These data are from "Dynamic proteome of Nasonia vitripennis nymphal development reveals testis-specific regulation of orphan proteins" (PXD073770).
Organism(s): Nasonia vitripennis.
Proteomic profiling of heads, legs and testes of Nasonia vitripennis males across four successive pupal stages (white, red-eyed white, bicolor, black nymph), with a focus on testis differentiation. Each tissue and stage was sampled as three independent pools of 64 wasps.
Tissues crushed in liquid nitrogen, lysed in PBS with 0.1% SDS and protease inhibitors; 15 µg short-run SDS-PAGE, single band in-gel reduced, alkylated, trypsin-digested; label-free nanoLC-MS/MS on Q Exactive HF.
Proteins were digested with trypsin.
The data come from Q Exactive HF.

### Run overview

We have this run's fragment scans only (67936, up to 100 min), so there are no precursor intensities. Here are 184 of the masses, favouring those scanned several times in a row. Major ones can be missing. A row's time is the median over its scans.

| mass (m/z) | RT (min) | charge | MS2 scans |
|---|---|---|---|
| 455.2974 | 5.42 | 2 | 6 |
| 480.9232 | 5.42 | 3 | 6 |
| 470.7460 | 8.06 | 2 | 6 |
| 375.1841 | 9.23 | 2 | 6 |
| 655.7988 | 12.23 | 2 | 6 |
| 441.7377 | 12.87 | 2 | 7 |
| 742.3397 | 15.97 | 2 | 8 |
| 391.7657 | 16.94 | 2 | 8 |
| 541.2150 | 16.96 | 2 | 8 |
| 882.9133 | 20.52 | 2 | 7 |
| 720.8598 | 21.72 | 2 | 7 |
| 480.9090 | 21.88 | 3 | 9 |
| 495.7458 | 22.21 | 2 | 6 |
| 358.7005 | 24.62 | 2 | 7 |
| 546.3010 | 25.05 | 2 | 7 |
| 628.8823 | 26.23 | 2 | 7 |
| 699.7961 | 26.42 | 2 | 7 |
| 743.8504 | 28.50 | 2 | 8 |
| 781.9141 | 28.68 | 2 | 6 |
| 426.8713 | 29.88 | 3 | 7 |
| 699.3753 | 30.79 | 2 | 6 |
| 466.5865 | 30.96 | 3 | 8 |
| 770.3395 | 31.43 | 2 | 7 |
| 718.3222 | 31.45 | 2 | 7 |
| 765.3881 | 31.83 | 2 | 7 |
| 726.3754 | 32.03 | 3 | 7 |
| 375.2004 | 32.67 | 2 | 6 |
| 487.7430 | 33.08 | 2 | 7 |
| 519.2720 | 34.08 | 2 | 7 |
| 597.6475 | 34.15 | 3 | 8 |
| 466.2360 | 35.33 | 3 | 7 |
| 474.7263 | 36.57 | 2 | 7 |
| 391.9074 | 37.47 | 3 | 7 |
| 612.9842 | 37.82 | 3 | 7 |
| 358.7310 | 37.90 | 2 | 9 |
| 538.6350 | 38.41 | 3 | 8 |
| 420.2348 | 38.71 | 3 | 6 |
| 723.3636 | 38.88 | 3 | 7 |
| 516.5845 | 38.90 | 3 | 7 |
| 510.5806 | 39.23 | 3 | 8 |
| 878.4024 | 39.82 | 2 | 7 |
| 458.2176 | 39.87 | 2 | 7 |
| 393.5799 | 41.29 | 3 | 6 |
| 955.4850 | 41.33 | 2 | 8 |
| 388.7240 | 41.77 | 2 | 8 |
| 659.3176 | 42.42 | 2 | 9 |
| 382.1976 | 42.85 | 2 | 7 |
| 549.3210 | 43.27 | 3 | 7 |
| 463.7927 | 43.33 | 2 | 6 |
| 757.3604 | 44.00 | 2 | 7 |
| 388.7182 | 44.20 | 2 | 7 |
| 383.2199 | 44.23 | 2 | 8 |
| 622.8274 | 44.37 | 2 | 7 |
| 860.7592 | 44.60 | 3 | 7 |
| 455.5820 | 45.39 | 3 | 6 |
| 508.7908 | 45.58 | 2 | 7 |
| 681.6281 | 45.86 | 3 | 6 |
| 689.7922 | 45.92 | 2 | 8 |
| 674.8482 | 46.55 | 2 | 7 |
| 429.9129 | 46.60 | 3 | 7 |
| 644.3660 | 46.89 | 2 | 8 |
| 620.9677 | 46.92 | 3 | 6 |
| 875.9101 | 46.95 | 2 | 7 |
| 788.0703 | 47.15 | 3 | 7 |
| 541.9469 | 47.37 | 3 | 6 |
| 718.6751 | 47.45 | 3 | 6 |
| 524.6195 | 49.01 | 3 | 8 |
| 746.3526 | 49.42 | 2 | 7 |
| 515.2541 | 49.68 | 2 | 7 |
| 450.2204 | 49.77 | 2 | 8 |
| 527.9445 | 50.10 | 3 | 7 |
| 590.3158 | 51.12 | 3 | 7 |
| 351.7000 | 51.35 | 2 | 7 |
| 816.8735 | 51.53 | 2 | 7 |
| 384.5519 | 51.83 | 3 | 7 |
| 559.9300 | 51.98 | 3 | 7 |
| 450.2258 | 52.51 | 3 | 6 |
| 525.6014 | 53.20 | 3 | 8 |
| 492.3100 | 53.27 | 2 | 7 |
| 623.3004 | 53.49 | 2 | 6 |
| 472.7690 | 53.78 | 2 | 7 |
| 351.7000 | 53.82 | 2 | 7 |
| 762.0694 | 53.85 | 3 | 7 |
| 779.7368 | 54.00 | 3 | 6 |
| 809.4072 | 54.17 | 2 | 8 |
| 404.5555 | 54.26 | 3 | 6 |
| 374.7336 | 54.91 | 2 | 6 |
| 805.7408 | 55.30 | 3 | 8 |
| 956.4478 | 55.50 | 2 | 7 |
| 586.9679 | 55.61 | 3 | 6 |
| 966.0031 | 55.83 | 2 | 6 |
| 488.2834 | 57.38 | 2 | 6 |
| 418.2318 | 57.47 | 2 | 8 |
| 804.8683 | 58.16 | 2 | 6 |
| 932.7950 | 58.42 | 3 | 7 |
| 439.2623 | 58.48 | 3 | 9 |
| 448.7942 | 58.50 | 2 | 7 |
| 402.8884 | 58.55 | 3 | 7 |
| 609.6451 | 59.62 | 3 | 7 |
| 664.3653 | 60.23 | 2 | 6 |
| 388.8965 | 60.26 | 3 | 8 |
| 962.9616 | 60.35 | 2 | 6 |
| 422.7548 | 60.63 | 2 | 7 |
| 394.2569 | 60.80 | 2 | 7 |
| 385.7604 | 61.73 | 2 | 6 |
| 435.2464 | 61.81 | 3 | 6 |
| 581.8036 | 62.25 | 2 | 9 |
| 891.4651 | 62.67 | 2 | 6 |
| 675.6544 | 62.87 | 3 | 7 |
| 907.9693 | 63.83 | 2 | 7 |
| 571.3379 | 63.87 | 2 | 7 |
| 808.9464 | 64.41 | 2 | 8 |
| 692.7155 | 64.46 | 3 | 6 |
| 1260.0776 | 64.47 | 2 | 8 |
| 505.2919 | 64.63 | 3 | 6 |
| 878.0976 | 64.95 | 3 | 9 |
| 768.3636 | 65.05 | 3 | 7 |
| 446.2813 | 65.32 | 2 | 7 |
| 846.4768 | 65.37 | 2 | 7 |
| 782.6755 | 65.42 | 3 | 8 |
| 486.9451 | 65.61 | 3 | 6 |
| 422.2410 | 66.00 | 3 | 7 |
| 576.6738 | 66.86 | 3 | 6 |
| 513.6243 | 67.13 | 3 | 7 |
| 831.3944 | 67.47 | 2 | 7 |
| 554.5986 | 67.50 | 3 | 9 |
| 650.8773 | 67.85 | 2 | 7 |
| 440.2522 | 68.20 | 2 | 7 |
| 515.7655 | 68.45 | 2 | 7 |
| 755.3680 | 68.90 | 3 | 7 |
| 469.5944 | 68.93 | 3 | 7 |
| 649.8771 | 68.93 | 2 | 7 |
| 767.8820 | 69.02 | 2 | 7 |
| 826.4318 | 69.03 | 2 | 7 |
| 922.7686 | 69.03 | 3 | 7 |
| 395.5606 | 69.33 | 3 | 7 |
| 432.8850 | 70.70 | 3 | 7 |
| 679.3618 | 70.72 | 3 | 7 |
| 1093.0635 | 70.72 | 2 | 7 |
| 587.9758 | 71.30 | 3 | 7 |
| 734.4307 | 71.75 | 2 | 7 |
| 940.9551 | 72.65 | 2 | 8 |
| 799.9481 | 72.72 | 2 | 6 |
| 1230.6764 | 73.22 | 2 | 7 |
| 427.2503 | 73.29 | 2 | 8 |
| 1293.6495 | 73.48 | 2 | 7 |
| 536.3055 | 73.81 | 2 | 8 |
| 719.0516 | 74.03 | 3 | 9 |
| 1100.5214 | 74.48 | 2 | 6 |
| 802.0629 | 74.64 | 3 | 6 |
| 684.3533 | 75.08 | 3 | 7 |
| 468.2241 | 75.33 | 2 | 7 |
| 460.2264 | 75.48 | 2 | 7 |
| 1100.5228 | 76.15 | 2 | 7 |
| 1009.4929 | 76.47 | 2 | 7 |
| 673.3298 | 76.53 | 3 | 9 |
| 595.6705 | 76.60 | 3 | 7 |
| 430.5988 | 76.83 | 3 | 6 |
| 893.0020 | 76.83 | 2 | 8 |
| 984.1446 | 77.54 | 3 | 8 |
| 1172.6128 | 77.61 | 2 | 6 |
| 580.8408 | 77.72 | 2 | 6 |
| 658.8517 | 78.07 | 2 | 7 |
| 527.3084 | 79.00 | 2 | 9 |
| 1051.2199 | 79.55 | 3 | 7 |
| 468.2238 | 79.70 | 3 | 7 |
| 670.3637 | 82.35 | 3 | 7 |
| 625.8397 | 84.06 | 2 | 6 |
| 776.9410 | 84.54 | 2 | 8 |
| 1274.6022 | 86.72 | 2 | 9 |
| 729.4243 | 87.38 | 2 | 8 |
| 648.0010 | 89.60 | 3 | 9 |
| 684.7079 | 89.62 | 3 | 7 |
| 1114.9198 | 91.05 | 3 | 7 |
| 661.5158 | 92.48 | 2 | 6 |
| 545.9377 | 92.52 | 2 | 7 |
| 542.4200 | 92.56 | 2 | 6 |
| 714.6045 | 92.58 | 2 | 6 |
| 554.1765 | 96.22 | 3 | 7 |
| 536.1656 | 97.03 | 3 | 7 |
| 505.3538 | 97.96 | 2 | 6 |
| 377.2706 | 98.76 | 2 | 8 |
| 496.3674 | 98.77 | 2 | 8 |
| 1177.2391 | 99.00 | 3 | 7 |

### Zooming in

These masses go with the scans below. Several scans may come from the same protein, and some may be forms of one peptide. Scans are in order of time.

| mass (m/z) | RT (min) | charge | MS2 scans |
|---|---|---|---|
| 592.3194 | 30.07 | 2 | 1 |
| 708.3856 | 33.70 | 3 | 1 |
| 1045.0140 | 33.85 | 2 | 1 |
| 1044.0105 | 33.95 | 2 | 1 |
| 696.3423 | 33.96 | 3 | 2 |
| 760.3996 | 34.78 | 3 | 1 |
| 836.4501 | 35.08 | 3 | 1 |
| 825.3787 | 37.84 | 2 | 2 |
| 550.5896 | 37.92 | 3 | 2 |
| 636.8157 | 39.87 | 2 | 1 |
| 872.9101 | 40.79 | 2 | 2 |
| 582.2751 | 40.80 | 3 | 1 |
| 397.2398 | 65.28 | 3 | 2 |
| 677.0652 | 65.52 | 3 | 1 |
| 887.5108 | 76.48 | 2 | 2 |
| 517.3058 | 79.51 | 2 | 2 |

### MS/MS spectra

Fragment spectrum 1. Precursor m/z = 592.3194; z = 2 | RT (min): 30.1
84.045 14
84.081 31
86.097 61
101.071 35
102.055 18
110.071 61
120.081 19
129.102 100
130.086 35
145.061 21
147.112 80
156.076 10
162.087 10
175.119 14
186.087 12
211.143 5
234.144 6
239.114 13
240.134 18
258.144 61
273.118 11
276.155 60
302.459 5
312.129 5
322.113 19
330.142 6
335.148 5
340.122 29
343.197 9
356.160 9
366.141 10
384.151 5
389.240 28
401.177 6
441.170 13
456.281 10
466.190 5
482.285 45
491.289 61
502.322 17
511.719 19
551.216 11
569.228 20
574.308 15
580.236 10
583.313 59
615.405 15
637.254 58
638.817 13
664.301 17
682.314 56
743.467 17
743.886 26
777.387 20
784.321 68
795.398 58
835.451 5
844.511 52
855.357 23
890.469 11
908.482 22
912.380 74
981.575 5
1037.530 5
Peak identities: 84.045 Imm-E-H2O, 84.081 Imm-K-NH3, 86.097 Imm-L/I, 101.071 Imm-Q, 102.055 Imm-E, 110.071 Imm-H, 129.102 y1-H2O, 130.086 y1-NH3, 147.112 y1, 239.114 int. HT, 258.144 y2-H2O, 276.155 y2, 312.129 a3, 322.113 b3-H2O, 340.122 b3, 343.197 int. TQL, 389.240 y3, 441.170 b4, 456.281 int. TQLL, 482.285 y8-H2O++, 491.289 y8++, 502.322 y4, 551.216 b5-H2O, 569.228 b5, 583.313 precursor-H2O++, 615.405 y5, 664.301 b6-H2O, 682.314 b6, 743.467 y6, 777.387 b7-H2O, 795.398 b7, 844.511 y7, 890.469 b8-H2O, 908.482 b8, 981.575 y8, 1037.530 b9
Leading candidate: SDHTQLLIEK
Assignment confidence: 0.99
Protein: non-specific serine/threonine protein kinase (A0A7M7T6N7)

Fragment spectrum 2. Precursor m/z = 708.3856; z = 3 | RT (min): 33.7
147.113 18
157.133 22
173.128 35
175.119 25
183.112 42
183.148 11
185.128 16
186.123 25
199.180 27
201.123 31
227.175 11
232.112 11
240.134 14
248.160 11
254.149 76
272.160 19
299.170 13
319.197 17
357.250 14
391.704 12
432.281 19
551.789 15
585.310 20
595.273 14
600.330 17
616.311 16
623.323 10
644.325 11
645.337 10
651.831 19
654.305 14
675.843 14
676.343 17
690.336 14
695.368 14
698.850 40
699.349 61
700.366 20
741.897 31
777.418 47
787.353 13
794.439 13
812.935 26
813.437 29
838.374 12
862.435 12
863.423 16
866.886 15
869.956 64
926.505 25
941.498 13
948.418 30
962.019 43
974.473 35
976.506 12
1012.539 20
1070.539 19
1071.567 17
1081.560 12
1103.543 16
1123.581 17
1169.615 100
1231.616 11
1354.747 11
Peak identities: 147.113 y1, 157.133 int. AI-CO, 173.128 a2, 183.112 b2-H2O, 185.128 int. AI, 186.123 int. GK, 199.180 int. II-CO, 201.123 b2, 227.175 int. II, 254.149 b3-H2O, 272.160 b3, 299.170 int. AIN, 319.197 y3, 432.281 y4, 585.310 y11++, 741.897 y15++, 777.418 y16++, 812.935 y17++, 813.437 y17++ isotope, 869.956 y18++, 926.505 y19++, 962.019 y20++, 1012.539 y21++, 1169.615 y11
Leading candidate: VTAINAAGAGKPSDTSHIITAK
Assignment confidence: 0.99
Protein: non-specific serine/threonine protein kinase (A0A7M7T6N7)

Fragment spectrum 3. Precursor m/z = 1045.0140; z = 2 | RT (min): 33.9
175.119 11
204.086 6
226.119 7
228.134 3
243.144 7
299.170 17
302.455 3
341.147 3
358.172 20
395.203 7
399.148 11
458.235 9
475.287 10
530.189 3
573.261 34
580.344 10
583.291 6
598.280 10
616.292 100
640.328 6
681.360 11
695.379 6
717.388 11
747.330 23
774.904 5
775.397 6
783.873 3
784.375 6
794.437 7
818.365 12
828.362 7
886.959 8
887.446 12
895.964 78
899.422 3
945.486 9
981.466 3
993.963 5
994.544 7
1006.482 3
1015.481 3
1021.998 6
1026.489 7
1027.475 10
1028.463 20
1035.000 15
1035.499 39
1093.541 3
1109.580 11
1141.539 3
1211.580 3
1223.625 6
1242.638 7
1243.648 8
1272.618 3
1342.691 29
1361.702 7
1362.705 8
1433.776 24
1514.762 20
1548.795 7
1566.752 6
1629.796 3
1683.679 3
Peak identities: 175.119 y1, 243.144 int. GGK, 358.172 int. DGGK, 395.203 y3, 458.235 b4, 573.261 b5, 1035.000 precursor-H2O++, 1035.499 precursor-NH3++, 1272.618 y11, 1362.705 b13, 1514.762 y14, 1629.796 y15
Leading candidate: SVRDDGGKYTIVASNEYGR at M+2
Assignment confidence: 0.90
Protein: non-specific serine/threonine protein kinase (A0A7M7T6N7)

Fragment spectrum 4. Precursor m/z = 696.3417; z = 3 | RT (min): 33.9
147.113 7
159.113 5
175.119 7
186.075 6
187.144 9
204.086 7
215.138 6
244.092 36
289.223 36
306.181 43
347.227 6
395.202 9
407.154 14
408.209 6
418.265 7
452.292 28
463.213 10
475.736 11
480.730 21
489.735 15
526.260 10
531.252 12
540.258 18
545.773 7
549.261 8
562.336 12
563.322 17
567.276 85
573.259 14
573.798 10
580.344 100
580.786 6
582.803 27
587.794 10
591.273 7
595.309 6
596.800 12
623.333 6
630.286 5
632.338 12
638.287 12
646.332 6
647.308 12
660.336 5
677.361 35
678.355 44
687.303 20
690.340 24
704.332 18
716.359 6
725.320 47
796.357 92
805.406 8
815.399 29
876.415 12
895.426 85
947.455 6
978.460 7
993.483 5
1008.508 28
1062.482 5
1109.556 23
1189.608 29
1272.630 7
Peak identities: 159.113 a2, 175.119 y1, 187.144 int. TI-CO, 215.138 int. TI, 244.092 int. NE, 395.202 y3, 407.154 int. NEY, 480.730 b9-H2O++, 489.735 b9++, 531.252 b10-H2O++, 540.258 b10++, 573.259 b5, 587.794 b11-H2O++, 596.800 b11++, 630.286 b6, 638.287 y5, 646.332 b12++, 687.303 b7, 690.340 precursor-H2O+++, 716.359 b14-H2O++, 725.320 y6, 796.357 y7, 815.399 b8, 895.426 y8, 978.460 b9, 1008.508 y9, 1062.482 b10-NH3, 1109.556 y10, 1272.630 y11
Leading candidate: SVRDDGGKYTIVASNEYGR
Assignment confidence: 0.99
Protein: non-specific serine/threonine protein kinase (A0A7M7T6N7)

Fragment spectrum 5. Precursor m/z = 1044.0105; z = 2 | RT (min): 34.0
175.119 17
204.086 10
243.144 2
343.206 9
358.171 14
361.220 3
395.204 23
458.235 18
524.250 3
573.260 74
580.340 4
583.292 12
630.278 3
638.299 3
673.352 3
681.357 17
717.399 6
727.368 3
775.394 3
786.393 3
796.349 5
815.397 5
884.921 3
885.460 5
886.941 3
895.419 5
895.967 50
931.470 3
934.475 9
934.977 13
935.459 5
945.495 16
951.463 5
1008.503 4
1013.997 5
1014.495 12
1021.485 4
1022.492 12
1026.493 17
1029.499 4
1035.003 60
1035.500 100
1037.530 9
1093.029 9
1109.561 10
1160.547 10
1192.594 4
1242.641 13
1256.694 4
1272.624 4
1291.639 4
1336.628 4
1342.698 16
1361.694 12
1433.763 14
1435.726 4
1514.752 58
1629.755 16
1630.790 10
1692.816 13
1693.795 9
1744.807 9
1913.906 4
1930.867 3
Same neutral mass as scan 4, at another charge and at about the same time. The peaks in common include that scan's y1, y3, y5, y7, y8, y9, y10 and y11.
Peak identities: 175.119 y1, 243.144 int. GGK, 343.206 b3, 358.171 int. DGGK, 395.204 y3, 458.235 b4, 524.250 y4, 573.260 b5, 630.278 b6, 638.299 y5, 673.352 b13-NH3++, 796.349 y7, 815.397 b8, 895.419 y8, 1008.503 y9, 1035.003 precursor-H2O++, 1035.500 precursor-NH3++, 1109.561 y10, 1192.594 b11, 1272.624 y11, 1291.639 b12, 1514.752 y14, 1629.755 y15, 1692.816 b16, 1744.807 y16
Leading candidate: SVRDDGGKYTIVASNEYGR
Assignment confidence: 0.99
Protein: non-specific serine/threonine protein kinase (A0A7M7T6N7)

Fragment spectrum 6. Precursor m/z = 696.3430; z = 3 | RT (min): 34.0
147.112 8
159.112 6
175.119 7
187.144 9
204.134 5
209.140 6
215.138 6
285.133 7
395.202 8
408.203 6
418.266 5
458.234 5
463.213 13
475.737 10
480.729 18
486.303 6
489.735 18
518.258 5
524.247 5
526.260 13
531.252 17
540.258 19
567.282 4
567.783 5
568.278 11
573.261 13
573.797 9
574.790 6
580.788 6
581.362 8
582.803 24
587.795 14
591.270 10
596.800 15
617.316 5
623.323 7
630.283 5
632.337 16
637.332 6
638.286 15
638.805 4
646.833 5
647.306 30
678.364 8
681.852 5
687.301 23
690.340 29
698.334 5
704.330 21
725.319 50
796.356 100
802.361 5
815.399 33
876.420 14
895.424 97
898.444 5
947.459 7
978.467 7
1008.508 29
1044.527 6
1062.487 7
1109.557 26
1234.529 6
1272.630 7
The same neutral mass as scan 5, at another charge and at about the same time. The peaks in common include scan 5's y1, y3, y4, y5, y7, y8, y9 and y10.
Peak identities: 159.112 a2, 175.119 y1, 187.144 int. TI-CO, 215.138 int. TI, 395.202 y3, 408.203 b8++, 458.234 b4, 480.729 b9-H2O++, 489.735 b9++, 524.247 y4, 531.252 b10-H2O++, 540.258 b10++, 573.261 b5, 587.795 b11-H2O++, 596.800 b11++, 630.283 b6, 637.332 b12-H2O++, 638.286 y5, 681.852 b13++, 687.301 b7, 690.340 precursor-H2O+++, 725.319 y6, 796.356 y7, 815.399 b8, 895.424 y8, 978.467 b9, 1008.508 y9, 1062.487 b10-NH3, 1109.557 y10
Leading candidate: SVRDDGGKYTIVASNEYGR
Assignment confidence: 0.99
Protein: non-specific serine/threonine protein kinase (A0A7M7T6N7)

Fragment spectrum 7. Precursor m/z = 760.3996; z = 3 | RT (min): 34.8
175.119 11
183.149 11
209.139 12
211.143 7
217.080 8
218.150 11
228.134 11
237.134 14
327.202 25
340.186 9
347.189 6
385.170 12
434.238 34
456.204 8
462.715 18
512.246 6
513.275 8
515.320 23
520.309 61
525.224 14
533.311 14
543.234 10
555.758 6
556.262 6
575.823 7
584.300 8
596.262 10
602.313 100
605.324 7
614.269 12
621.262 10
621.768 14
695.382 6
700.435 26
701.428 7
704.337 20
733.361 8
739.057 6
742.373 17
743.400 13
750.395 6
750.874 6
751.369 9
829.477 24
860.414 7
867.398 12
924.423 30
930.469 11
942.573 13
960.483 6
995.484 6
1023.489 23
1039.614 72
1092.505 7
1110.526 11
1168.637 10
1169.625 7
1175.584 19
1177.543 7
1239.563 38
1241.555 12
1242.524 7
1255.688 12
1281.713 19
Peak identities: 183.149 int. PL-CO, 211.143 int. PL, 217.080 int. SE, 218.150 y2, 340.186 int. EPL, 462.715 b8++, 512.246 b9++, 515.320 y5, 520.309 y10++, 555.758 b10++, 556.262 b10++ isotope, 575.823 y11-H2O++, 700.435 y7, 704.337 b6, 829.477 y8, 867.398 b7, 924.423 b8, 1023.489 b9, 1039.614 y10, 1092.505 b10-H2O, 1110.526 b10, 1239.563 b11, 1255.688 y12
Leading candidate: VRAETM[+15.9949]YGVSEPLEGKPVTAK at M+1
Assignment confidence: 0.99
Protein: non-specific serine/threonine protein kinase (A0A7M7T6N7)

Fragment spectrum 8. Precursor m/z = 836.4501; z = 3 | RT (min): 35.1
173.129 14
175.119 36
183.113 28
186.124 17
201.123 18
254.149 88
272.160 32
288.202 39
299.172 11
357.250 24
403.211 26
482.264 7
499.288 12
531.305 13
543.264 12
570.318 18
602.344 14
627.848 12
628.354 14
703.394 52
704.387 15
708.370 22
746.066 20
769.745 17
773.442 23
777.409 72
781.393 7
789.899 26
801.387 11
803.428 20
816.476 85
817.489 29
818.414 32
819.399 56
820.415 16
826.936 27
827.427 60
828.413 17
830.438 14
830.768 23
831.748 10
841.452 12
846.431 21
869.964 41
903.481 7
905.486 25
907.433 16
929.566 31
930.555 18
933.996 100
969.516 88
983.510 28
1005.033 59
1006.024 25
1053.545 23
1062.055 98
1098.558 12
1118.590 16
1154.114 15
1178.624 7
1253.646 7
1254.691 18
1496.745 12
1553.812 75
Compared with scan 2, this peptide measures about 384.19 Da heavier. Recurring here: that scan's b2 and b3. Shifted by that mass, divided by the ion's charge: that scan's y1 to 531.305 (y4 here), y3 to 703.394 (y6 here), y4 to 816.476 (y7 here), y11 to 1553.812 (y14 here), y11++ to 777.409 (y14++ here).
Peak identities: 173.129 a2, 175.119 y1, 183.113 b2-H2O, 186.124 int. GK, 201.123 b2, 254.149 b3-H2O, 272.160 b3, 299.172 int. AIN, 403.211 y3, 482.264 b5-NH3, 499.288 b5, 531.305 y4, 570.318 b6, 602.344 y5, 627.848 y11++, 628.354 y11++ isotope, 703.394 y6, 746.066 y22+++, 769.745 y23+++, 777.409 y14++, 781.393 b17-NH3++, 789.899 b17++, 803.428 y24+++, 816.476 y7, 830.438 precursor-H2O+++, 830.768 precursor-NH3+++, 841.452 y15++, 846.431 b18++, 869.964 y16++, 905.486 y17++, 929.566 y8, 933.996 y18++, 969.516 y19++, 1005.033 y20++, 1053.545 y21-NH3++, 1062.055 y21++, 1118.590 y22++, 1154.114 y23++, 1253.646 b14, 1254.691 y11, 1553.812 y14
Leading candidate: VTAINAAGAGKPSDTSHIITAKPMR
Assignment confidence: 0.99
Protein: non-specific serine/threonine protein kinase (A0A7M7T6N7)

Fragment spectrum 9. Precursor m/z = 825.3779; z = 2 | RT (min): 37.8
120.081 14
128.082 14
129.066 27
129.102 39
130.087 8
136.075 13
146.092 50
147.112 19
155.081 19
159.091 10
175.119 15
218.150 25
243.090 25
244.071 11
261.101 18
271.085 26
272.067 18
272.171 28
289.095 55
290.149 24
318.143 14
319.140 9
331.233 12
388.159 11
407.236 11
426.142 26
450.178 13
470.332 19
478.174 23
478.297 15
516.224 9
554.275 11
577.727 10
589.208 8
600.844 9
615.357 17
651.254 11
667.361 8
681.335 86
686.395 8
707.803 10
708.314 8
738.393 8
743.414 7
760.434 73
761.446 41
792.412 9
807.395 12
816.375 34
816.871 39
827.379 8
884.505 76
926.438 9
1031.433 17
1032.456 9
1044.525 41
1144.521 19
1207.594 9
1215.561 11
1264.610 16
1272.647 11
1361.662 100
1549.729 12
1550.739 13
Peak identities: 120.081 Imm-F, 129.102 y1-H2O, 130.087 y1-NH3, 136.075 Imm-Y, 147.112 y1, 155.081 int. PG, 218.150 y2, 261.101 a2, 271.085 b2-H2O, 272.067 b2-NH3, 289.095 b2, 318.143 int. PGY, 331.233 y3, 426.142 b4-NH3, 478.174 int. C[+57.0215]PGY, 478.297 y4, 577.727 b10-H2O++, 589.208 b5-NH3, 615.357 y5, 651.254 b11-H2O++, 681.335 y12++, 686.395 y6, 707.803 b12-H2O++, 816.375 precursor-H2O++, 816.871 precursor-NH3++, 884.505 y8, 1044.525 y9, 1207.594 y10, 1264.610 y11, 1361.662 y12
Leading candidate: QC[+57.0215]PGYC[+57.0215]PTAHFIAK
Assignment confidence: 0.99
Protein: non-specific serine/threonine protein kinase (A0A7M7T6N7)

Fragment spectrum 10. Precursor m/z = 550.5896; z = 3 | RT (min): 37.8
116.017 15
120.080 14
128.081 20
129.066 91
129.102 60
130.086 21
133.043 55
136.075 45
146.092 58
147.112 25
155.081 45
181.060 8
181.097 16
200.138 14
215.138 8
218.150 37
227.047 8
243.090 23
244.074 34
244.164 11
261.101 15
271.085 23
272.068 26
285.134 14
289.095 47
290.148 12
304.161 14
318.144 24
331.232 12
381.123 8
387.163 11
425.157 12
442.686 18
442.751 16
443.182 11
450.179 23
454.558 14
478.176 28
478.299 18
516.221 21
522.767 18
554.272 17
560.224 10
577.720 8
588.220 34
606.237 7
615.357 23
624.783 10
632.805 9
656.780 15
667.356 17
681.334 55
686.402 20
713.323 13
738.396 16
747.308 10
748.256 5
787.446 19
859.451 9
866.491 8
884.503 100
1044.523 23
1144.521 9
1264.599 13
Same neutral mass as scan 9, at another charge and at about the same time. Shared peaks include that scan's y3, y4, y5, y6, y8, y9, y11 and y12++.
Peak identities: 120.080 Imm-F, 129.102 y1-H2O, 130.086 y1-NH3, 133.043 Imm-C(cam), 136.075 Imm-Y, 147.112 y1, 155.081 int. PG, 200.138 y2-H2O, 218.150 y2, 261.101 a2, 271.085 b2-H2O, 272.068 b2-NH3, 285.134 int. HF, 289.095 b2, 318.144 int. PGY, 331.232 y3, 381.123 int. GYC[+57.0215], 425.157 b4-H2O, 442.751 y8++, 454.558 y12+++, 478.176 int. C[+57.0215]PGY, 478.299 y4, 522.767 y9++, 554.272 int. PTAHF, 577.720 b10-H2O++, 588.220 b5-H2O, 606.237 b5, 615.357 y5, 632.805 y11++, 667.356 int. PTAHFI, 681.334 y12++, 686.402 y6, 748.256 b6-H2O, 787.446 y7, 866.491 y8-H2O, 884.503 y8, 1044.523 y9, 1264.599 y11
Leading candidate: QC[+57.0215]PGYC[+57.0215]PTAHFIAK
Assignment confidence: 0.99
Protein: non-specific serine/threonine protein kinase (A0A7M7T6N7)

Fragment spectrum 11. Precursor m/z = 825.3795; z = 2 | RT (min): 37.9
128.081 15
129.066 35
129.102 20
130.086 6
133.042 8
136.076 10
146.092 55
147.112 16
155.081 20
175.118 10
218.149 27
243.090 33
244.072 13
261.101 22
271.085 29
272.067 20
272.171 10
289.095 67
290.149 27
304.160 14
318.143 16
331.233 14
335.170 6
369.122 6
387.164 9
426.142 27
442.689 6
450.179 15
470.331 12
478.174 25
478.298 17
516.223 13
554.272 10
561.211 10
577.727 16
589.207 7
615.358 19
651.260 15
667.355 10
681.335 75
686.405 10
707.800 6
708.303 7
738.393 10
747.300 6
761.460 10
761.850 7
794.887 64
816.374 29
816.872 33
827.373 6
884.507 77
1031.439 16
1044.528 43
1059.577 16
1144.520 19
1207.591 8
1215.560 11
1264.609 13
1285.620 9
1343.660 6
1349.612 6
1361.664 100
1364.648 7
The same neutral mass as scan 10, in a different charge state and at about the same time. Shared peaks include scan 10's y1, y2, y3, y4, y5, y9, y11 and y12++.
Peak identities: 129.102 y1-H2O, 130.086 y1-NH3, 133.042 Imm-C(cam), 136.076 Imm-Y, 147.112 y1, 155.081 int. PG, 218.149 y2, 261.101 a2, 271.085 b2-H2O, 272.067 b2-NH3, 289.095 b2, 318.143 int. PGY, 331.233 y3, 369.122 b3-NH3, 426.142 b4-NH3, 478.174 int. C[+57.0215]PGY, 478.298 y4, 554.272 int. PTAHF, 577.727 b10-H2O++, 589.207 b5-NH3, 615.358 y5, 651.260 b11-H2O++, 667.355 int. PTAHFI, 681.335 y12++, 707.800 b12-H2O++, 708.303 b12-H2O++ isotope, 816.374 precursor-H2O++, 816.872 precursor-NH3++, 1044.528 y9, 1207.591 y10, 1264.609 y11, 1343.660 y12-H2O, 1361.664 y12
Leading candidate: QC[+57.0215]PGYC[+57.0215]PTAHFIAK
Assignment confidence: 0.99
Protein: non-specific serine/threonine protein kinase (A0A7M7T6N7)

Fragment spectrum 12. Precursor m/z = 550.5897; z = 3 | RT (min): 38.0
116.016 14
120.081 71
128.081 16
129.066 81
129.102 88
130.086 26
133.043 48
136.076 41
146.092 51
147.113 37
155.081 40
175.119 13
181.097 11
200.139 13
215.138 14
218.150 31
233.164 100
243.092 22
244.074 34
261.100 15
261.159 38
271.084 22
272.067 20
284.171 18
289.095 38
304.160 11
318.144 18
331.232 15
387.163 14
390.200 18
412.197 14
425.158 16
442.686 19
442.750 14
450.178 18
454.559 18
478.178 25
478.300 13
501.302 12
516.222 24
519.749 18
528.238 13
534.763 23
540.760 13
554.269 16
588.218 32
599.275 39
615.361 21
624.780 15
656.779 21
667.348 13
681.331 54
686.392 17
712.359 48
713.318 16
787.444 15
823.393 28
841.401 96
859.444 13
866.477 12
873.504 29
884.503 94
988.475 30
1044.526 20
The same precursor as scan 10 and at about the same time. Recurring here: scan 10's y5, y6, y7, y8, y8++, y9, y12++ and y12+++.
Peak identities: 120.081 Imm-F, 129.102 y1-H2O, 130.086 y1-NH3, 133.043 Imm-C(cam), 136.076 Imm-Y, 147.113 y1, 200.139 y2-H2O, 218.150 y2, 261.100 a2, 271.084 b2-H2O, 272.067 b2-NH3, 289.095 b2, 318.144 int. PGY, 331.232 y3, 425.158 b4-H2O, 442.750 y8++, 454.559 y12+++, 478.300 y4, 554.269 int. PTAHF, 588.218 b5-H2O, 615.361 y5, 681.331 y12++, 686.392 y6, 787.444 y7, 866.477 y8-H2O, 884.503 y8, 1044.526 y9
Leading candidate: QC[+57.0215]PGYC[+57.0215]PTAHFIAK
Assignment confidence: 0.99
Protein: non-specific serine/threonine protein kinase (A0A7M7T6N7)

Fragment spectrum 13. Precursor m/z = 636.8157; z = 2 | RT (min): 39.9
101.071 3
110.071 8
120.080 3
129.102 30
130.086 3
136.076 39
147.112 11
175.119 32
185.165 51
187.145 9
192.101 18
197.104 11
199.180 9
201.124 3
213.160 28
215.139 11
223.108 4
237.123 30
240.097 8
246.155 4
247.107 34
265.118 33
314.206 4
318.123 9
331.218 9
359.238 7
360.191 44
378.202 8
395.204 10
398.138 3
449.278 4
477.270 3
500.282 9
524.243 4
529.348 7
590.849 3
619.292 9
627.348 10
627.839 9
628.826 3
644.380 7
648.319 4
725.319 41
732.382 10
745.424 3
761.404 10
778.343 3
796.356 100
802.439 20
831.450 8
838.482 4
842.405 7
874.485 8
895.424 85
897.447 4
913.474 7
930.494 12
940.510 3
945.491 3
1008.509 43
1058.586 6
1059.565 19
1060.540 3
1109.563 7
Against scan 4, the neutral mass is about 814.39 Da lighter. The peaks in common include that scan's y1, y3, y6, y7, y8, y9 and y10.
Peak identities: 136.076 Imm-Y, 175.119 y1, 185.165 int. IV-CO, 187.145 int. TI-CO, 213.160 int. IV, 215.139 int. TI, 237.123 a2, 247.107 b2-H2O, 265.118 b2, 314.206 int. TIV, 360.191 b3-H2O, 378.202 b3, 395.204 y3, 449.278 a4, 477.270 b4, 524.243 y4, 725.319 y6, 778.343 y7-H2O, 796.356 y7, 895.424 y8, 1008.509 y9, 1109.563 y10
Leading candidate: YTIVASNEYGR
Assignment confidence: 0.99
Protein: non-specific serine/threonine protein kinase (A0A7M7T6N7)

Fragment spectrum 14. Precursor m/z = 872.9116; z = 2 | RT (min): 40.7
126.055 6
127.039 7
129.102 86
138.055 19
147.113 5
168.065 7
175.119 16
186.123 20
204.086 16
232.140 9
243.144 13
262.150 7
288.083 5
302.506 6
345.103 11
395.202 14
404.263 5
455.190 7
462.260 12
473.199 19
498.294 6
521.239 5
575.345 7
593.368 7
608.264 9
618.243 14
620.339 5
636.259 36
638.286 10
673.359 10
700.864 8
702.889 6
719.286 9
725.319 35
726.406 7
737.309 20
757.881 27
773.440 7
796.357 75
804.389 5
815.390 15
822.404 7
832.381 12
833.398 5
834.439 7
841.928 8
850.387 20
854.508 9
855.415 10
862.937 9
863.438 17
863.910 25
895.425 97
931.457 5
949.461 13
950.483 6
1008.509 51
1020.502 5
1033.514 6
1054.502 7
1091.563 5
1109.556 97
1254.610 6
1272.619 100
Compared with scan 4, the neutral mass is about 342.19 Da lighter. The peaks in common include that scan's y3, y5, y6, y7, y8, y9, y10 and y11. Shifted by that mass: scan 4's b6 to 288.083 (b3 here), b7 to 345.103 (b4 here), b8 to 473.199 (b5 here), b9 to 636.259 (b6 here).
Peak identities: 175.119 y1, 186.123 int. GK, 232.140 y2, 243.144 int. GGK, 288.083 b3, 345.103 b4, 395.202 y3, 455.190 b5-H2O, 473.199 b5, 608.264 a6, 636.259 b6, 638.286 y5, 700.864 y12++, 725.319 y6, 737.309 b7, 757.881 y14++, 796.357 y7, 815.390 y15++, 832.381 b8-H2O, 850.387 b8, 863.910 precursor-H2O++, 895.425 y8, 931.457 b9-H2O, 949.461 b9, 1008.509 y9, 1020.502 b10, 1109.556 y10, 1254.610 y11-H2O, 1272.619 y11
Leading candidate: DDGGKYTIVASNEYGR
Assignment confidence: 0.99
Protein: non-specific serine/threonine protein kinase (A0A7M7T6N7)

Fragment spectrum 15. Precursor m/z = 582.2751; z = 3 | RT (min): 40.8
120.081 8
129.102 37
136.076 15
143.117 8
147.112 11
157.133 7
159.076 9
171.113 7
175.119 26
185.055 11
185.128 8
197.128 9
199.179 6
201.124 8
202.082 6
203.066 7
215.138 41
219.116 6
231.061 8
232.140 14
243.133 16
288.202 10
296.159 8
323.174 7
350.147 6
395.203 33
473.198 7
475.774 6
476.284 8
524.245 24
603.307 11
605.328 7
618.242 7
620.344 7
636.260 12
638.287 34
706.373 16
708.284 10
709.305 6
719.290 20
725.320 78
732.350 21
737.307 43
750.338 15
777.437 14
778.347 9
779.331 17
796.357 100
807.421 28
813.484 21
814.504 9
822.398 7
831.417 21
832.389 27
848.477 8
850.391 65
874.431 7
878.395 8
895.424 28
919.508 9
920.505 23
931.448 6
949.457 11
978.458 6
Same neutral mass as scan 14, at another charge and at about the same time. Recurring here: that scan's b9, y1, y2, y3, y5, y6, y7 and y8.
Peak identities: 136.076 Imm-Y, 143.117 int. VA-CO, 159.076 int. AS, 171.113 int. VA, 175.119 y1, 197.128 int. TI-H2O, 202.082 int. SN, 203.066 a2, 215.138 int. TI, 231.061 b2, 232.140 y2, 395.203 y3, 473.198 b5, 524.245 y4, 636.260 b6, 638.287 y5, 725.320 y6, 737.307 b7, 778.347 y7-H2O, 779.331 y7-NH3, 796.357 y7, 822.398 a8, 832.389 b8-H2O, 850.391 b8, 878.395 y8-NH3, 895.424 y8, 931.448 b9-H2O, 949.457 b9
Leading candidate: DDGGKYTIVASNEYGR
Assignment confidence: 0.99
Protein: non-specific serine/threonine protein kinase (A0A7M7T6N7)
Another precursor seems to contribute: LAM[+15.9949]VEADLER [z=2] - 185.128 b2, 603.307 y5, 732.350 y6, 831.417 y7, 978.458 y8

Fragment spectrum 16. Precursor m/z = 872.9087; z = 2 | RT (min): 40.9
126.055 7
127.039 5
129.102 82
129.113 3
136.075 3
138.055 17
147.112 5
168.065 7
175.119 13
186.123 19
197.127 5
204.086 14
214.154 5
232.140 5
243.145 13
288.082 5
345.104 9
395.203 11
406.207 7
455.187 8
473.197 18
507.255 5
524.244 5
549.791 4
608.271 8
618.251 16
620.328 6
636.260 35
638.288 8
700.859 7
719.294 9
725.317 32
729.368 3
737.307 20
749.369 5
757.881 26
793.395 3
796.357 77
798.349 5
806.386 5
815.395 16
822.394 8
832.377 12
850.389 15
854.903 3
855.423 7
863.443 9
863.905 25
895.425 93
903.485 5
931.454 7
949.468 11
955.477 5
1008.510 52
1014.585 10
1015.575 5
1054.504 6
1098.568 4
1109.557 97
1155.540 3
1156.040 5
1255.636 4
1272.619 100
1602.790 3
Same neutral mass as scan 15, at another charge and at about the same time. Shared peaks include scan 15's y1, y2, y3, y4, y5, y6, y7 and y8.
Peak identities: 129.113 Imm-R, 136.075 Imm-Y, 175.119 y1, 186.123 int. GK, 232.140 y2, 243.145 int. GGK, 288.082 b3, 345.104 b4, 395.203 y3, 406.207 int. GGKY, 455.187 b5-H2O, 473.197 b5, 524.244 y4, 618.251 b6-H2O, 636.260 b6, 638.288 y5, 700.859 y12++, 719.294 b7-H2O, 725.317 y6, 729.368 y13++, 737.307 b7, 749.369 y14-NH3++, 757.881 y14++, 796.357 y7, 806.386 y15-H2O++, 815.395 y15++, 822.394 a8, 832.377 b8-H2O, 850.389 b8, 863.905 precursor-H2O++, 895.425 y8, 931.454 b9-H2O, 949.468 b9, 1008.510 y9, 1109.557 y10, 1272.619 y11
Leading candidate: DDGGKYTIVASNEYGR
Assignment confidence: 0.99
Protein: non-specific serine/threonine protein kinase (A0A7M7T6N7)

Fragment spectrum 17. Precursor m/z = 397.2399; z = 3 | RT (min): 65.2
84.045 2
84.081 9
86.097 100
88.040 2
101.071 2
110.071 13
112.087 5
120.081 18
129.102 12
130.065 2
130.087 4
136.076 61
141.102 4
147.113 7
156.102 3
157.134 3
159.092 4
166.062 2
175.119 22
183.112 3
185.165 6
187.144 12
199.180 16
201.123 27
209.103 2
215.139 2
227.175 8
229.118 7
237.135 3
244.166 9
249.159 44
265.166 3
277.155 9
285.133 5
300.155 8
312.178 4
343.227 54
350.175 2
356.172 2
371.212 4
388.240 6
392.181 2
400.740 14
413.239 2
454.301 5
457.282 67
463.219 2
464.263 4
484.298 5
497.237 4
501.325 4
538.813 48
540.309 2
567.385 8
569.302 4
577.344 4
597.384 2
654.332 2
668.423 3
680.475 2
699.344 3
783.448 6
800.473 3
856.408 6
Peak identities: 86.097 Imm-L/I, 88.040 Imm-D, 112.087 Imm-R-NH3, 136.076 Imm-Y, 175.119 y1, 199.180 int. LI-CO, 201.123 int. LD-CO, 227.175 int. LI, 229.118 int. LD, 249.159 a2, 277.155 b2, 300.155 int. LDA, 343.227 y6++, 371.212 y3-NH3, 388.240 y3, 392.181 int. YLD, 400.740 y7++, 413.239 int. LDAL, 457.282 y8++, 463.219 int. YLDA, 484.298 y4-NH3, 501.325 y4, 538.813 y9++, 597.384 y5-NH3, 668.423 y6-NH3, 783.448 y7-NH3, 800.473 y7
Leading candidate: LYLDALIGRR
Assignment confidence: 0.99
Protein: non-specific serine/threonine protein kinase (A0A7M7T6N7)

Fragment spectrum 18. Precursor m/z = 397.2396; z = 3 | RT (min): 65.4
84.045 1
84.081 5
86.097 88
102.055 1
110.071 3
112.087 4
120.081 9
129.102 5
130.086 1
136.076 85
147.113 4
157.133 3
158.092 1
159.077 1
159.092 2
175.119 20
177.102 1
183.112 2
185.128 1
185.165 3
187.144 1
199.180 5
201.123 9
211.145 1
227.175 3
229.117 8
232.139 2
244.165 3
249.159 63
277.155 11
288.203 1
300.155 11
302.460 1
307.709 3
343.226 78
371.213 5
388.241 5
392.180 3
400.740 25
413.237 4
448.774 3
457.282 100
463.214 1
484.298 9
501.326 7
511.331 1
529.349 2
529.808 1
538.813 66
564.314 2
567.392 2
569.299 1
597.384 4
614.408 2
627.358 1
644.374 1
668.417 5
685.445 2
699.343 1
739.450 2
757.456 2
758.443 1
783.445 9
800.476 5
The same precursor as scan 17 and at about the same time. Shared peaks include that scan's y1, y3, y4, y6++, y7, y7++, y8++ and y9++.
Peak identities: 86.097 Imm-L/I, 112.087 Imm-R-NH3, 136.076 Imm-Y, 157.133 int. AL-CO, 158.092 y1-NH3, 175.119 y1, 185.128 int. AL, 199.180 int. LI-CO, 201.123 int. LD-CO, 227.175 int. LI, 229.117 int. LD, 249.159 a2, 277.155 b2, 300.155 int. LDA, 307.709 y5++, 343.226 y6++, 371.213 y3-NH3, 388.241 y3, 392.180 int. YLD, 400.740 y7++, 413.237 int. LDAL, 457.282 y8++, 463.214 int. YLDA, 484.298 y4-NH3, 501.326 y4, 529.808 y9-H2O++, 538.813 y9++, 597.384 y5-NH3, 614.408 y5, 668.417 y6-NH3, 685.445 y6, 783.445 y7-NH3, 800.476 y7
Leading candidate: LYLDALIGRR
Assignment confidence: 0.99
Protein: non-specific serine/threonine protein kinase (A0A7M7T6N7)

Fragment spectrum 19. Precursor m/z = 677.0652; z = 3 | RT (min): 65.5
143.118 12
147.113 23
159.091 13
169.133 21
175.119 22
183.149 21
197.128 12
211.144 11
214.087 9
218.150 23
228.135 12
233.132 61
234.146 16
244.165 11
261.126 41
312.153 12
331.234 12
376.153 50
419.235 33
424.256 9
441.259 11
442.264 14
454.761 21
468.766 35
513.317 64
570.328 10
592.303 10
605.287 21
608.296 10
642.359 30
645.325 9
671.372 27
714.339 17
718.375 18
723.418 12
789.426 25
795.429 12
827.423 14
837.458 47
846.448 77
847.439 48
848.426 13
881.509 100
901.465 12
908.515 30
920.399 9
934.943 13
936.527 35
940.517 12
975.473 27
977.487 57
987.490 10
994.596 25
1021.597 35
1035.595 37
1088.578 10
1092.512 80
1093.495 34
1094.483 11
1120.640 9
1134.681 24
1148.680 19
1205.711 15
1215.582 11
Peak identities: 147.113 y1, 244.165 y2, 419.235 b8++, 424.256 y4-H2O, 441.259 y9++, 442.264 y4, 468.766 b9++, 570.328 y6, 671.372 y7, 723.418 b7, 837.458 b8, 881.509 y9, 936.527 b9, 994.596 y10, 1035.595 b10, 1148.680 b11
Leading candidate: VRAGEPINVVIPITGAPTPK
Assignment confidence: 0.99
Protein: non-specific serine/threonine protein kinase (A0A7M7T6N7)
Another precursor seems to contribute: NWRPQILILAK [z=2] - 218.150 y2, 331.234 y3, 795.429 b6, 908.515 b7, 1021.597 b8, 1134.681 b9, 1205.711 b10

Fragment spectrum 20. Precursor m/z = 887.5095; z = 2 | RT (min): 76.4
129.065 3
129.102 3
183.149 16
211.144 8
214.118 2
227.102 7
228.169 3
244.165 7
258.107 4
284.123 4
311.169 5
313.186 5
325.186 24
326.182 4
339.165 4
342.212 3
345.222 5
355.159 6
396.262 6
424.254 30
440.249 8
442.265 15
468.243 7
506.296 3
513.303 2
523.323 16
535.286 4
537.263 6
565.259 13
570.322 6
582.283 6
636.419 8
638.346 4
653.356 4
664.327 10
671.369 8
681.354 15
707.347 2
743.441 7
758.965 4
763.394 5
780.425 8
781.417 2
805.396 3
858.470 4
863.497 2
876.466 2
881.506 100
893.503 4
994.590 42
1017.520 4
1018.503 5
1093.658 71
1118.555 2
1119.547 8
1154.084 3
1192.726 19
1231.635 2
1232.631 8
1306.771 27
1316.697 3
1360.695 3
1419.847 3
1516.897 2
Relative to scan 19, the neutral mass is about 255.17 Da lighter. Recurring here: scan 19's y2, y4, y6, y7, y9 and y10. Shifted by that mass: scan 19's b7 to 468.243 (b5 here), b8 to 582.283 (b6 here), b9 to 681.354 (b7 here), b10 to 780.425 (b8 here), b11 to 893.503 (b9 here).
Peak identities: 129.065 b2, 129.102 y1-H2O, 183.149 int. PI-CO, 211.144 int. PI, 214.118 int. NV, 227.102 int. EP, 244.165 y2, 258.107 b3, 284.123 int. GEP, 313.186 int. NVV, 325.186 int. PIN, 355.159 b4, 424.254 y4-H2O, 440.249 a5, 442.265 y4, 468.243 b5, 513.303 y5, 523.323 int. PINVV, 565.259 b6-NH3, 570.322 y6, 582.283 b6, 653.356 y7-H2O, 664.327 b7-NH3, 671.369 y7, 681.354 b7, 763.394 b8-NH3, 780.425 b8, 863.497 y9-H2O, 881.506 y9, 893.503 b9, 994.590 y10, 1093.658 y11, 1192.726 y12, 1306.771 y13, 1419.847 y14, 1516.897 y15
Leading candidate: AGEPINVVIPITGAPTPK
Assignment confidence: 0.99
Protein: non-specific serine/threonine protein kinase (A0A7M7T6N7)

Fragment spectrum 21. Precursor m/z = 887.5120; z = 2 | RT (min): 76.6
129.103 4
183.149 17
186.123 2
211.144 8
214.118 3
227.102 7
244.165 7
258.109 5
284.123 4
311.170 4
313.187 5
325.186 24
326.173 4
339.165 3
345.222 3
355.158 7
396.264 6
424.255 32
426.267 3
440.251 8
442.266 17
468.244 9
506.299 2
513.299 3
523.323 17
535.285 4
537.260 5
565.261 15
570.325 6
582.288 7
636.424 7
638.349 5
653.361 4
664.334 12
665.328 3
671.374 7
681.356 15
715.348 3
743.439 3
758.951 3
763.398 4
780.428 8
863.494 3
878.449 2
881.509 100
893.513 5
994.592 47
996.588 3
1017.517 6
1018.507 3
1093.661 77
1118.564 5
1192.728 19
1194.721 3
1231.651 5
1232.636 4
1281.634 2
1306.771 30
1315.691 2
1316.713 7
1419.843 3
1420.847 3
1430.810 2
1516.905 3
Same precursor as scan 20 and at about the same time. Recurring here: scan 20's y6, y7, y9, y10, y11, y12, y13 and y15.
Peak identities: 129.103 y1-H2O, 183.149 int. PI-CO, 186.123 int. NV-CO, 211.144 int. PI, 214.118 int. NV, 227.102 int. EP, 244.165 y2, 258.109 b3, 284.123 int. GEP, 313.187 int. NVV, 325.186 int. PIN, 355.158 b4, 424.255 y4-H2O, 440.251 a5, 442.266 y4, 468.244 b5, 513.299 y5, 523.323 int. PINVV, 565.261 b6-NH3, 570.325 y6, 582.288 b6, 653.361 y7-H2O, 664.334 b7-NH3, 671.374 y7, 681.356 b7, 758.951 y15++, 763.398 b8-NH3, 780.428 b8, 863.494 y9-H2O, 881.509 y9, 893.513 b9, 994.592 y10, 1093.661 y11, 1192.728 y12, 1306.771 y13, 1516.905 y15
Leading candidate: AGEPINVVIPITGAPTPK
Assignment confidence: 0.99
Protein: non-specific serine/threonine protein kinase (A0A7M7T6N7)

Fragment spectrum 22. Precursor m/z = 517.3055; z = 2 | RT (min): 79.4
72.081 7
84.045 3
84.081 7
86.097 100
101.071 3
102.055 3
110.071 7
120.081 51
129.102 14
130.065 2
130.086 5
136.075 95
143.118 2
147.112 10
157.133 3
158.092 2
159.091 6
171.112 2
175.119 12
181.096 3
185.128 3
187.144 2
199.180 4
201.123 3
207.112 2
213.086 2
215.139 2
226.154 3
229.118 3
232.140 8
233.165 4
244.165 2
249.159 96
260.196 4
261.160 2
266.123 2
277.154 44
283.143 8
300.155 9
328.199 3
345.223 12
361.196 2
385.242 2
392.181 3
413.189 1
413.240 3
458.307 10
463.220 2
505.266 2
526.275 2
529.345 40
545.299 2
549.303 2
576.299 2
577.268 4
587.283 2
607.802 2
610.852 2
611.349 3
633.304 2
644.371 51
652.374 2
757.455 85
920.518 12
Compared with scan 18, this peptide measures about 156.10 Da lighter. Shared peaks include scan 18's b2 and y1. Moved by the same mass: that scan's y3 to 232.140 (y2 here), y4 to 345.223 (y3 here), y5 to 458.307 (y4 here), y6 to 529.345 (y5 here), y7 to 644.371 (y6 here).
Peak identities: 86.097 Imm-L/I, 136.075 Imm-Y, 143.118 int. IG-CO, 157.133 int. AL-CO, 158.092 y1-NH3, 171.112 int. IG, 175.119 y1, 185.128 int. AL, 201.123 int. LD-CO, 229.118 int. LD, 232.140 y2, 249.159 a2, 277.154 b2, 300.155 int. LDA, 328.199 y3-NH3, 345.223 y3, 392.181 int. YLD, 413.240 int. LDAL, 458.307 y4, 463.220 int. YLDA, 505.266 b4, 529.345 y5, 576.299 b5, 644.371 y6, 757.455 y7, 920.518 y8
Leading candidate: LYLDALIGR
Assignment confidence: 0.99
Protein: non-specific serine/threonine protein kinase (A0A7M7T6N7)

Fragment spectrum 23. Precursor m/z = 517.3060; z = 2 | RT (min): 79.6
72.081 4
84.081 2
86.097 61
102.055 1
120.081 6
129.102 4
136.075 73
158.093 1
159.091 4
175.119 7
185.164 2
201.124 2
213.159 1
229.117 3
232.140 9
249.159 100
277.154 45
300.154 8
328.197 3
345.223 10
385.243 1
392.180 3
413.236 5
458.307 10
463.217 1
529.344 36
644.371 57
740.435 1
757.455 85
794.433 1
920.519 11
The same precursor as scan 22 and at about the same time. The peaks in common include that scan's y1, y2, y3, y4, y5, y6, y7 and y8.
Peak identities: 86.097 Imm-L/I, 136.075 Imm-Y, 158.093 y1-NH3, 175.119 y1, 201.124 int. LD-CO, 229.117 int. LD, 232.140 y2, 249.159 a2, 277.154 b2, 300.154 int. LDA, 328.197 y3-NH3, 345.223 y3, 392.180 int. YLD, 413.236 int. LDAL, 458.307 y4, 463.217 int. YLDA, 529.344 y5, 644.371 y6, 740.435 y7-NH3, 757.455 y7, 920.519 y8
Leading candidate: LYLDALIGR
Assignment confidence: 0.99
Protein: non-specific serine/threonine protein kinase (A0A7M7T6N7)

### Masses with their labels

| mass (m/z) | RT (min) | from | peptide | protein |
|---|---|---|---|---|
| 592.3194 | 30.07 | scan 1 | SDHTQLLIEK | non-specific serine/threonine protein kinase (A0A7M7T6N7) |
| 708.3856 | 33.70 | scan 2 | VTAINAAGAGKPSDTSHIITAK | non-specific serine/threonine protein kinase (A0A7M7T6N7) |
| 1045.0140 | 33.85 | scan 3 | SVRDDGGKYTIVASNEYGR at M+2 | non-specific serine/threonine protein kinase (A0A7M7T6N7) |
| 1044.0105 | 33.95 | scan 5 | SVRDDGGKYTIVASNEYGR | non-specific serine/threonine protein kinase (A0A7M7T6N7) |
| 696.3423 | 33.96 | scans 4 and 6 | SVRDDGGKYTIVASNEYGR | non-specific serine/threonine protein kinase (A0A7M7T6N7) |
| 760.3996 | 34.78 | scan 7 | VRAETM[+15.9949]YGVSEPLEGKPVTAK at M+1 | non-specific serine/threonine protein kinase (A0A7M7T6N7) |
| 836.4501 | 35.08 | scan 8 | VTAINAAGAGKPSDTSHIITAKPMR | non-specific serine/threonine protein kinase (A0A7M7T6N7) |
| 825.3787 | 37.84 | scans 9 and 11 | QC[+57.0215]PGYC[+57.0215]PTAHFIAK | non-specific serine/threonine protein kinase (A0A7M7T6N7) |
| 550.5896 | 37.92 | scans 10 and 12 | QC[+57.0215]PGYC[+57.0215]PTAHFIAK | non-specific serine/threonine protein kinase (A0A7M7T6N7) |
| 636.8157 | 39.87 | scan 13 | YTIVASNEYGR | non-specific serine/threonine protein kinase (A0A7M7T6N7) |
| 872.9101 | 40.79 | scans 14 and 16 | DDGGKYTIVASNEYGR | non-specific serine/threonine protein kinase (A0A7M7T6N7) |
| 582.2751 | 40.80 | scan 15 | DDGGKYTIVASNEYGR | non-specific serine/threonine protein kinase (A0A7M7T6N7) |
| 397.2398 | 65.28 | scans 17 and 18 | LYLDALIGRR | non-specific serine/threonine protein kinase (A0A7M7T6N7) |
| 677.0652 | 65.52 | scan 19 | VRAGEPINVVIPITGAPTPK | non-specific serine/threonine protein kinase (A0A7M7T6N7) |
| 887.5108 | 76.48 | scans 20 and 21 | AGEPINVVIPITGAPTPK | non-specific serine/threonine protein kinase (A0A7M7T6N7) |
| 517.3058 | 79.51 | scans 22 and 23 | LYLDALIGR | non-specific serine/threonine protein kinase (A0A7M7T6N7) |

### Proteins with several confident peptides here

- Scans 1, 2, 3, 4, 5, 6, 7, 8, 9, 10, 11, 12, 13, 14, 15, 16, 17, 18, 19, 20, 21, 22 and 23: 12 peptides of non-specific serine/threonine protein kinase (A0A7M7T6N7). These scans cover residues 6591-6615, 6620-6629, 6632-6651, 6673-6701, 6763-6776 and 6788-6808 of its 9453 residues.